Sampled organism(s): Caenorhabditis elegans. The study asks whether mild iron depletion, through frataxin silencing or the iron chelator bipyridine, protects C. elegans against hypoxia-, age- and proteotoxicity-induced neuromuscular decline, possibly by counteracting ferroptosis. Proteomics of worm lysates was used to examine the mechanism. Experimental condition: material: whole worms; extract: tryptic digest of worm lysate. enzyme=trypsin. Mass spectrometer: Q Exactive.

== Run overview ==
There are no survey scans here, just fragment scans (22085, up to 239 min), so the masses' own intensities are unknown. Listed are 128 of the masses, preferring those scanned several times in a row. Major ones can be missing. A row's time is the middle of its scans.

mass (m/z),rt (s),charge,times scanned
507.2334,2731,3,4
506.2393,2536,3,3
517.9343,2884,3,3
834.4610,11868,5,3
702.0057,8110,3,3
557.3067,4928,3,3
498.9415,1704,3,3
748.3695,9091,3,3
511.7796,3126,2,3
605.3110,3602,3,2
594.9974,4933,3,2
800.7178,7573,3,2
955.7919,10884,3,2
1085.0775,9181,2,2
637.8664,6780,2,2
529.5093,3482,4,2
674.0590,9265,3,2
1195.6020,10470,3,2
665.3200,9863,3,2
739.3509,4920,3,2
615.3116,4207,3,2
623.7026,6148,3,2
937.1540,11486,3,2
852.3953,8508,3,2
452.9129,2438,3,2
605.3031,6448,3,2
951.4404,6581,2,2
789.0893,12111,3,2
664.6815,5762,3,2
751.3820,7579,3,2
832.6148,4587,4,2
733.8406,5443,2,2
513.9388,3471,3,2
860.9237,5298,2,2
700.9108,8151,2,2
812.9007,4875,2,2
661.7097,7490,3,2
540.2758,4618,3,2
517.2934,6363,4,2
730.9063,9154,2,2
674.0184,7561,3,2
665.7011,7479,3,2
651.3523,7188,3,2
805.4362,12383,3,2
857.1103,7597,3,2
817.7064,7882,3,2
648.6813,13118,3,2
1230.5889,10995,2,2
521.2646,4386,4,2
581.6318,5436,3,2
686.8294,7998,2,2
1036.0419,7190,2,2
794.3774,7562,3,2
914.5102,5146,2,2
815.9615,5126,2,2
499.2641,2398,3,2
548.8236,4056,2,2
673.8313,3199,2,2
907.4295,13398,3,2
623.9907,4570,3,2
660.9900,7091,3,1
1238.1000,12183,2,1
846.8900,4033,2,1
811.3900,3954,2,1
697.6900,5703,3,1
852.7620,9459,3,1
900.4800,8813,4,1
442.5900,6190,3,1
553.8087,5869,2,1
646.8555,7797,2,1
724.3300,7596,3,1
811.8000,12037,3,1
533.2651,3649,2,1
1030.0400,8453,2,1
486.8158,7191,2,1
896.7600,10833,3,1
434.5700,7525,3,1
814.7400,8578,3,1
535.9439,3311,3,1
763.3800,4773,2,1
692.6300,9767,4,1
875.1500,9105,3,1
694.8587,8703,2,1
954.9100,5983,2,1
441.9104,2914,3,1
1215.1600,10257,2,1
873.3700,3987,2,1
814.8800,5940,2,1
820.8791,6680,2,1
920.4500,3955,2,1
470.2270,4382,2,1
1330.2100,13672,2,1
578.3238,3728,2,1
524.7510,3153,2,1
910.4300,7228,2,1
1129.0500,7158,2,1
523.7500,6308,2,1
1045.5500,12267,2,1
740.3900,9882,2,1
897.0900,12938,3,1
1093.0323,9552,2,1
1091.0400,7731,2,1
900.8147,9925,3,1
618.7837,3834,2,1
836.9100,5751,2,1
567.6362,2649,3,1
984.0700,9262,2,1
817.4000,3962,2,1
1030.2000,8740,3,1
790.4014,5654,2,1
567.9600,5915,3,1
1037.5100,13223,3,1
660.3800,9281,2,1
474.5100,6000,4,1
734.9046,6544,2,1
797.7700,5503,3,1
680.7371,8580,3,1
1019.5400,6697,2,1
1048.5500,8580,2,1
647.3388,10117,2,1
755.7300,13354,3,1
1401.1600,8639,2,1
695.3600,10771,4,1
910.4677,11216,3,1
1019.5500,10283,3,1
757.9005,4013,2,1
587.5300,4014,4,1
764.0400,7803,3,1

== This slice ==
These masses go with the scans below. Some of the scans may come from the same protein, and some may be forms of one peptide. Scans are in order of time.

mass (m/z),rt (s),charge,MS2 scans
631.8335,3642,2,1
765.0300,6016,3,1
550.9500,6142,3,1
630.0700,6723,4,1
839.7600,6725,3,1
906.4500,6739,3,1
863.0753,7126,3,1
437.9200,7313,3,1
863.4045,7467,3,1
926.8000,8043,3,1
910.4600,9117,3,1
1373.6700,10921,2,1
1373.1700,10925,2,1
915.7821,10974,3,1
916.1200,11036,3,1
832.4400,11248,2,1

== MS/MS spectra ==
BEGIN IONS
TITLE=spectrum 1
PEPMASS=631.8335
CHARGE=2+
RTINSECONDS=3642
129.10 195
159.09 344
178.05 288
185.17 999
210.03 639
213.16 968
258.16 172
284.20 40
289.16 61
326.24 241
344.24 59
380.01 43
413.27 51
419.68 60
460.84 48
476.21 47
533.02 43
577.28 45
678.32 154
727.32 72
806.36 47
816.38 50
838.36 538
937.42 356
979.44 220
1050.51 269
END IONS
Ranking: {"LVIVC(cam)TC(cam)NGVK": "secure"}
Identified fragments: 185.17 a2 | 213.16 b2 | 838.36 y7 | 937.42 y8 | 1050.51 y9 | 326.24 b3 | 129.10 y1-H2O | 678.32 y6 | 419.68 y7++ | 577.28 y5

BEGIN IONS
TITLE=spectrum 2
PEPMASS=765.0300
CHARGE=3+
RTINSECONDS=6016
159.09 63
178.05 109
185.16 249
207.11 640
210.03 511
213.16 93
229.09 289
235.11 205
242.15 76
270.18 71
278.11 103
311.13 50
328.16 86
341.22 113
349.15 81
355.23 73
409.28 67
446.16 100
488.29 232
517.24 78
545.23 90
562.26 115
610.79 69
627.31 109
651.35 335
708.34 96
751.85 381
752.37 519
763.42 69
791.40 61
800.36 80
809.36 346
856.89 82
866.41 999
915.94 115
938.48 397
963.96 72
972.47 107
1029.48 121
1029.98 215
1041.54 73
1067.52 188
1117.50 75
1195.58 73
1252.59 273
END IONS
Ranking: unassigned

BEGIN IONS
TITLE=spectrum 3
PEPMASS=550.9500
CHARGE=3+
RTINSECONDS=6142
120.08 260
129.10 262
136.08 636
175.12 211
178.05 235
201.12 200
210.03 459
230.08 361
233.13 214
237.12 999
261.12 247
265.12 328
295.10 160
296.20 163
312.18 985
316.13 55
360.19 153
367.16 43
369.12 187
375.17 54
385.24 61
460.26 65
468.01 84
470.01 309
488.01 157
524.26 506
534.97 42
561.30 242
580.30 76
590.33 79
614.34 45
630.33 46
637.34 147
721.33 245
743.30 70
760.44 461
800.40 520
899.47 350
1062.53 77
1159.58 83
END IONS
Ranking: {"TYINPYVYLPDHR": "secure"}
Identified fragments: 237.12 a2 | 312.18 y2 | 136.08 imm(Y) | 800.40 y6 | 524.26 y4 | 899.47 y7 | 265.12 b2 | 261.12 internal PY | 233.13 internal PY-CO | 175.12 y1 | 360.19 b3-H2O | 637.34 y5 | 1159.58 y9 | 1062.53 y8 | 580.30 y9++

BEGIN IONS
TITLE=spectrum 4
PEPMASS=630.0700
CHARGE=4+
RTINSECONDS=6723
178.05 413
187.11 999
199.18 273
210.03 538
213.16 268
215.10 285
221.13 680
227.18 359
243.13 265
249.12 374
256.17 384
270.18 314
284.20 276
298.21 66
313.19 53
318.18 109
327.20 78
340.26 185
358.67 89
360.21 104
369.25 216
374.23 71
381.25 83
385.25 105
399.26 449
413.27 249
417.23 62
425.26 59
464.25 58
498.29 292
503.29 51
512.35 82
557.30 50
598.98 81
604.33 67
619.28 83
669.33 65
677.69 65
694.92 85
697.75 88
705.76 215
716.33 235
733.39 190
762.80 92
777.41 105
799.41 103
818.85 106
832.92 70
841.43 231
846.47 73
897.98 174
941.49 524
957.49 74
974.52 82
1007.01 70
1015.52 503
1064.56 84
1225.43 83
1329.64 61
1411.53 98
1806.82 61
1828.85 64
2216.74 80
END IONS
Ranking: {"DVSSVFSIENDHLVQIETGKGGGK picked at isotope +1": "probable"}
Identified fragments: 187.11 a2 | 941.49 y18++ | 215.10 b2 | 841.43 y16++ | 733.39 y8 | 897.98 y17++ | 318.18 y4 | 1064.56 y20++ | 974.52 y10 | 598.98 y17+++ | 957.49 y10-NH3 | 846.47 y9 | 832.92 y16-NH3++ | 503.29 y6

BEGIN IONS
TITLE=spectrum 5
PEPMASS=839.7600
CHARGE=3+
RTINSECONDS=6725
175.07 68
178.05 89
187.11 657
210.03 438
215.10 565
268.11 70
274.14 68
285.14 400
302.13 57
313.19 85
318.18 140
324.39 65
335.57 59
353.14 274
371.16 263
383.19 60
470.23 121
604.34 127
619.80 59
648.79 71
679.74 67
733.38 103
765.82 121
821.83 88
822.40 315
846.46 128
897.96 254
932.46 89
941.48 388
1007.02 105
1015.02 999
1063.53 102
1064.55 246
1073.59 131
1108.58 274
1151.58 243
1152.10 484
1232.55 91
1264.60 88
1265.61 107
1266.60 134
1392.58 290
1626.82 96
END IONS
Ranking: {"DVSSVFSIENDHLVQIETGKGGGK picked at isotope +1": "probable"}
Identified fragments: 1015.02 y19++ | 187.11 a2 | 215.10 b2 | 941.48 y18++ | 371.16 b4-H2O | 897.96 y17++ | 1064.55 y20++ | 1151.58 y22++ | 318.18 y4 | 1073.59 y11 | 846.46 y9 | 604.34 y7 | 470.23 b5-H2O | 733.38 y8 | 932.46 y18-H2O++ | 175.07 internal SS | 274.14 a3 | 302.13 b3

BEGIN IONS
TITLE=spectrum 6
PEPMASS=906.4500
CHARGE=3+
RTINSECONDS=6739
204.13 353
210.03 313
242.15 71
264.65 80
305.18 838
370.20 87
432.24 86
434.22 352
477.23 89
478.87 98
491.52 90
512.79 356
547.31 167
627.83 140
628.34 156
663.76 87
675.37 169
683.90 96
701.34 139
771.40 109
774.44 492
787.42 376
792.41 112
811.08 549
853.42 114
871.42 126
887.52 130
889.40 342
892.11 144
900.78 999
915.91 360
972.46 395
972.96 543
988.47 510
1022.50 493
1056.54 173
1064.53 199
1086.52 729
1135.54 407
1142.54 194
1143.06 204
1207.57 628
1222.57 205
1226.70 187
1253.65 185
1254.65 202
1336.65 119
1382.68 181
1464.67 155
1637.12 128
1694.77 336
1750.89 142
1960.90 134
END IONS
Ranking: {"TADGRDVSSVFSIENDHLVQIETGK": "secure"}
Identified fragments: 900.78 prec-NH3+++ | 305.18 y3 | 972.96 b18++ iso1 | 988.47 b10 | 774.44 y7 | 1135.54 b11 | 972.46 b18++ | 915.91 b17++ | 512.79 y9++ | 204.13 y2 | 434.22 y4 | 889.40 b9 | 1222.57 b12 | 1254.65 y11 iso1 | 1253.65 y11 | 1382.68 y12 | 675.37 y6 | 547.31 y5 | 887.52 y8

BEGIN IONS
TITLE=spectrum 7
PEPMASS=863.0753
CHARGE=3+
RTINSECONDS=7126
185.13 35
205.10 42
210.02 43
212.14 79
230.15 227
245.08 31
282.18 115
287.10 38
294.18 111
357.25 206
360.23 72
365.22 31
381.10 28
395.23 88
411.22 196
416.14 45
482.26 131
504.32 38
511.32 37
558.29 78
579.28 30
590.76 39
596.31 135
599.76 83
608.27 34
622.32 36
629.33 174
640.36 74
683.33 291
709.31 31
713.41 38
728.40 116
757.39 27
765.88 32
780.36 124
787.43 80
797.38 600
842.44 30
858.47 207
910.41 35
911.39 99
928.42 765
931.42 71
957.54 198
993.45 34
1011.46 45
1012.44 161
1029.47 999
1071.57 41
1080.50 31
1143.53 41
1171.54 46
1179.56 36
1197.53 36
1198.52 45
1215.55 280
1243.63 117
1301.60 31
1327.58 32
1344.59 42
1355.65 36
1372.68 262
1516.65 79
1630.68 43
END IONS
Ranking: {"TKPALEFAVNGDEWTMNSNSTFK": "secure"}
Identified fragments: 1029.47 y9 | 928.42 y8 | 797.38 y7 | 683.33 y6 | 1215.55 y10 | 1372.68 b13 | 230.15 b2 | 858.47 b8 | 957.54 b9 | 411.22 internal PALE | 629.33 internal PALEFA | 1012.44 y9-NH3 | 596.31 y5 | 482.26 y4 | 780.36 y7-NH3 | 1243.63 b12 | 282.18 internal PAL | 294.18 y2 | 911.39 y8-NH3 | 395.23 y3 | 599.76 y10-NH3++ | 787.43 b7 | 1516.65 y13 | 212.14 b2-H2O | 558.29 internal PALEF | 640.36 b6 | 1198.52 y10-NH3 | 416.14 internal NGDE | 1011.46 y9-H2O | 1630.68 y14 | 1344.59 y11 | 1071.57 b10 | 287.10 internal NGD | 511.32 b5 | 1355.65 b13-NH3 | 622.32 b12++ | 1197.53 y10-H2O | 910.41 y8-H2O | 185.13 internal AL | 608.27 y10++ | 1327.58 y11-NH3 | 245.08 internal DE | 579.28 y5-NH3

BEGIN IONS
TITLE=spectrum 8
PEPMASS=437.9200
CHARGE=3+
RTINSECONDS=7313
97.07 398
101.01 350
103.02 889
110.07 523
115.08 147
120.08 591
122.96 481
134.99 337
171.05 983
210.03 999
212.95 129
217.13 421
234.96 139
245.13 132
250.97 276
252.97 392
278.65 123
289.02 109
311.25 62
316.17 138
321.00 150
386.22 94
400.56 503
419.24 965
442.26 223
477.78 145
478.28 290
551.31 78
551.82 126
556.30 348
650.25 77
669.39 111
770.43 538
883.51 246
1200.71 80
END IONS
Ranking: {"LPFAITLHPFR": "probable"}
Identified fragments: 419.24 y3 | 120.08 imm(F) | 770.43 y6 | 110.07 imm(H) | 556.30 y4 | 883.51 y7 | 442.26 y7++ | 477.78 y8++ | 316.17 internal PFA | 278.65 y4++ | 669.39 y5 | 551.31 y9++

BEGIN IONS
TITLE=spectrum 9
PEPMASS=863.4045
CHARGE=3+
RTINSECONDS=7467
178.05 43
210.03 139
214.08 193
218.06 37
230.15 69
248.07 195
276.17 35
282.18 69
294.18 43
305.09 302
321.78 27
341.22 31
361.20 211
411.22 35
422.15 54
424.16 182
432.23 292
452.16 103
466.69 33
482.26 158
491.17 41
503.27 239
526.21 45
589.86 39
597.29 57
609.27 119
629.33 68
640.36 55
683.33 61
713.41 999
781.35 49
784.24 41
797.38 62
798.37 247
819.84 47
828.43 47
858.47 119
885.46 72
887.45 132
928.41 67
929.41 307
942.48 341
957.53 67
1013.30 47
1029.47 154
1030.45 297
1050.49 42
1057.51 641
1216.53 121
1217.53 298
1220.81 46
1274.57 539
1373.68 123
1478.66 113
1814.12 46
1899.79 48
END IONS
Ranking: {"TKPALEFAVNGDEWTMN(deam)SNSTFK": "uncertain", "TKPALEFAVNGDEWTMNSN(deam)STFK": "uncertain", "TKPALEFAVN(deam)GDEWTMNSNSTFK": "outside chance"}
The site of the modification is ambiguous.
Identified fragments for the first candidate: 929.41 y8 | 1030.45 y9 | 798.37 y7 | 482.26 y4 | 1216.53 y10 | 858.47 b8 | 230.15 b2 | 957.53 b9 | 683.33 y6 | 640.36 b6 | 294.18 y2 | 276.17 y2-H2O

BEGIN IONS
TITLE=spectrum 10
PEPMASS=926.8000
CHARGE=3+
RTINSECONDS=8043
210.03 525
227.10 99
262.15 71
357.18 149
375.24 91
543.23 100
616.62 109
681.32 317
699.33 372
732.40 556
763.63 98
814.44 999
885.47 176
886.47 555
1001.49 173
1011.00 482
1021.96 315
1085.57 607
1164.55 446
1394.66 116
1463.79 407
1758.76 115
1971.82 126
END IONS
Ranking: {"LNELASMPEDQSPPALPLSFEHISR": "uncertain"}
Identified fragments: 1085.57 y9 | 732.40 y13++ | 1463.79 y13 | 1001.49 y18-H2O++ | 357.18 b3 | 375.24 y3 | 262.15 y2

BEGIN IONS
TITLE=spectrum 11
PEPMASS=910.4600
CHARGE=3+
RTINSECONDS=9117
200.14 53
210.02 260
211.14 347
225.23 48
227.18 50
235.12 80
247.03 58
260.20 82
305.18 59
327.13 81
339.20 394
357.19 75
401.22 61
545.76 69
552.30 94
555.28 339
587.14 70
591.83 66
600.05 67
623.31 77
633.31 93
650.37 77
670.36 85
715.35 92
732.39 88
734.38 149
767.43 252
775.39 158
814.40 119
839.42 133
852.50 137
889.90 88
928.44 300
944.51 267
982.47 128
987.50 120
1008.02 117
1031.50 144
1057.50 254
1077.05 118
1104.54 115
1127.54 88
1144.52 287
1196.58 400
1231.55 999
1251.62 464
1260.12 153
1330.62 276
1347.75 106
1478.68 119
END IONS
Ranking: {"PIQTDLVGKWNFVSSENFDEYLK": "probable"}
Identified fragments: 1231.55 y10 | 339.20 b3 | 211.14 b2 | 555.28 b5 | 928.44 y7 | 1144.52 y9 | 1330.62 y11 | 1057.50 y8 | 767.43 b7 | 1260.12 y21++ | 1031.50 y17++ | 814.40 y6 | 552.30 y4 | 260.20 y2

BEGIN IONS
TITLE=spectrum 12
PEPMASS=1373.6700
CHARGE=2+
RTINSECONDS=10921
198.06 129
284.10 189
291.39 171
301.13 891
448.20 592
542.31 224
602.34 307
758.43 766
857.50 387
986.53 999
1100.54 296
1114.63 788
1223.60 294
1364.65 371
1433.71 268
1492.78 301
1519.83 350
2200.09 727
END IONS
Ranking: {"WNFVSSEN(deam)FDEYLKEVGVGWAIR": "probable"}
Identified fragments: 986.53 y9 | 301.13 b2 | 1114.63 y10 | 758.43 y7 | 2200.09 y19 | 448.20 b3 | 857.50 y8 | 1364.65 prec-H2O++ | 1519.83 y13 | 602.34 y5 | 1100.54 y19++ | 1223.60 y21++ | 284.10 b2-NH3

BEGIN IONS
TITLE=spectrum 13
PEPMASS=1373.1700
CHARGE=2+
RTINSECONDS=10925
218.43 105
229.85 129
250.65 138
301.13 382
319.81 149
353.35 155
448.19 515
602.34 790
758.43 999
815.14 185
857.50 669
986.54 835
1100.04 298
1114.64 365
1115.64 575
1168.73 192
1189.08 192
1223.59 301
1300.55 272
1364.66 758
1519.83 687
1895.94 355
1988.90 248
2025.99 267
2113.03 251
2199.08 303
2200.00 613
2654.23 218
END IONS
Relative to scan 12, the neutral mass is about 1.00 Da lighter. The peaks in common include scan 12's b2, b3, y5, y7, y8, y9, y10 and y13. Shifted by that mass, divided by the ion's charge: that scan's y19 to 2199.08, y19++ to 1100.04.
Ranking: {"WNFVSSENFDEYLKEVGVGWAIR": "probable"}
Identified fragments: 758.43 y7 | 986.54 y9 | 602.34 y5 | 1364.66 prec-NH3++ | 1519.83 y13 | 857.50 y8 | 448.19 b3 | 301.13 b2 | 1114.64 y10 | 1895.94 y16 | 2199.08 y19 | 1100.04 y19++

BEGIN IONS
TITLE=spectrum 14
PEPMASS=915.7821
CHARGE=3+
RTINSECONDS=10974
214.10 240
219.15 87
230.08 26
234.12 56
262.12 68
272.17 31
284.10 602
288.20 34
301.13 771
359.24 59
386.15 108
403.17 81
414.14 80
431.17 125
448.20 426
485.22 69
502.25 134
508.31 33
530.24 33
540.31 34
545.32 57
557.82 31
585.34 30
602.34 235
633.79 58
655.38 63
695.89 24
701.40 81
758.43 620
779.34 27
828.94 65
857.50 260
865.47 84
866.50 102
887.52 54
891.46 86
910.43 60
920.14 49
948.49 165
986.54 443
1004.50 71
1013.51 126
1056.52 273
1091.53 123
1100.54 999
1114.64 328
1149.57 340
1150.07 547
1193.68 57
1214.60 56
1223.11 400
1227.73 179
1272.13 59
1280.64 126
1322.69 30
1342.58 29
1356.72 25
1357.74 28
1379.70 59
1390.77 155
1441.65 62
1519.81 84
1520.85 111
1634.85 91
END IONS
The same neutral mass as scan 13, in a different charge state. The peaks in common include that scan's b2, b3, y5, y7, y8, y9, y10 and y13.
Ranking: {"WNFVSSENFDEYLKEVGVGWAIR": "secure"}
Identified fragments: 301.13 b2 | 758.43 y7 | 284.10 b2-NH3 | 1150.07 y20++ iso1 | 986.54 y9 | 448.20 b3 | 1223.11 y21++ | 1149.57 y20++ | 1114.64 y10 | 1056.52 y18++ | 857.50 y8 | 602.34 y5 | 1227.73 y11 | 948.49 y16++ | 1390.77 y12 | 431.17 b3-NH3 | 1091.53 y19-NH3++ | 1634.85 y14 | 891.46 y15++ | 1519.81 y13 | 701.40 y6 | 1004.50 y17-NH3++ | 262.12 internal NF | 359.24 y3 | 545.32 y4 | 1214.60 y21-NH3++ | 234.12 internal NF-CO | 288.20 y2 | 530.24 b4-NH3 | 557.82 y10++ | 695.89 y12++

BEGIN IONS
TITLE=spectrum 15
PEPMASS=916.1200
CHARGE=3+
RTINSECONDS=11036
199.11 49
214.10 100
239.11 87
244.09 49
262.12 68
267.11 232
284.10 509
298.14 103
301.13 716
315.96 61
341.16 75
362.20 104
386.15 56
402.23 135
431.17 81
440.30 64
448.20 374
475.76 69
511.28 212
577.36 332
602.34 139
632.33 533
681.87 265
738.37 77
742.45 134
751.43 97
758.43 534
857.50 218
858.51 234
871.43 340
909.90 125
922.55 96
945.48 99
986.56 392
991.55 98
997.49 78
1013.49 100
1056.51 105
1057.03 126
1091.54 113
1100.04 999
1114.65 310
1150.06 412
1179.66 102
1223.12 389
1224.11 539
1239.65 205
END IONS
Ranking: {"WNFVSSENFDEYLKEVGVGWAIR picked at isotope +1": "probable"}
Identified fragments: 1100.04 y19++ | 301.13 b2 | 758.43 y7 | 284.10 b2-NH3 | 986.56 y9 | 1223.12 y21++ | 448.20 b3 | 1114.65 y10 | 858.51 y8 iso1 | 857.50 y8 | 602.34 y5 | 1091.54 y19-NH3++ | 1056.51 y18++ | 751.43 y13-H2O++ | 431.17 b3-NH3 | 262.12 internal NF | 244.09 internal EN

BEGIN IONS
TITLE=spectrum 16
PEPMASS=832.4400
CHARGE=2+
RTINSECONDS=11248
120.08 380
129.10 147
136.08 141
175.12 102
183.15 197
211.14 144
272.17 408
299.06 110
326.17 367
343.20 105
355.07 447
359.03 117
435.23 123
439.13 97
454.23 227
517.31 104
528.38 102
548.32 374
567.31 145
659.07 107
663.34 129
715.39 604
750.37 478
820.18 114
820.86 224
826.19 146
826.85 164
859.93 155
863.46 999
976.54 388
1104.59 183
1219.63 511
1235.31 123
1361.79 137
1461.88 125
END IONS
Ranking: {"FSPLDQILSDIYPR": "secure"}
Identified fragments: 863.46 y7 | 715.39 y12++ | 1219.63 y10 | 750.37 y6 | 272.17 y2 | 976.54 y8 | 120.08 imm(F) | 548.32 y4 | 326.17 internal PLD | 454.23 internal PLDQ | 183.15 internal PL-CO | 1104.59 y9 | 567.31 internal PLDQI | 211.14 internal PL | 136.08 imm(Y) | 663.34 y5 | 435.23 y3 | 175.12 y1

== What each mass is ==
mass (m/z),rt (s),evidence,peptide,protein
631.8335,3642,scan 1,LVIVC(cam)TC(cam)NGVK,lbp-9
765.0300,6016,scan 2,no label,-
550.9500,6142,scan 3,TYINPYVYLPDHR,sec-24.2
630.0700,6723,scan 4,DVSSVFSIENDHLVQIETGKGGGK picked at isotope +1,lbp-9
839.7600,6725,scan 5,DVSSVFSIENDHLVQIETGKGGGK picked at isotope +1,lbp-9
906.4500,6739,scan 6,TADGRDVSSVFSIENDHLVQIETGK,lbp-9
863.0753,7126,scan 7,TKPALEFAVNGDEWTMNSNSTFK,lbp-9
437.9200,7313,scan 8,LPFAITLHPFR,sec-24.2
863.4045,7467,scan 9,TKPALEFAVNGDEWTMN(deam)SNSTFK (site uncertain),lbp-9
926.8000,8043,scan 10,LNELASMPEDQSPPALPLSFEHISR (uncertain),"sec-24.2, if the peptide is right"
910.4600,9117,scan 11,PIQTDLVGKWNFVSSENFDEYLK,lbp-9
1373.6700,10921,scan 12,WNFVSSEN(deam)FDEYLKEVGVGWAIR,lbp-9
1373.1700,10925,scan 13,WNFVSSENFDEYLKEVGVGWAIR,lbp-9
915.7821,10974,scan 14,WNFVSSENFDEYLKEVGVGWAIR,lbp-9
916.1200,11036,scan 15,WNFVSSENFDEYLKEVGVGWAIR picked at isotope +1,lbp-9
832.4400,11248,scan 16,FSPLDQILSDIYPR,sec-24.2

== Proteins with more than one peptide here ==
- Scans 1, 4, 5, 6, 7, 9, 11, 12, 13, 14 and 15: 6 peptides of Fatty acid-binding protein homolog 9 (lbp-9, Q965W1). These scans cover residues 17-48, 54-76, 92-120 and 133-143 of its 152 residues.
- Scans 3, 8 and 16: 3 peptides of Yeast SEC homolog (sec-24.2, Q23368). These scans cover residues 307-317, 338-350 and 831-844 of its 984 residues. Scan 10 may belong here too.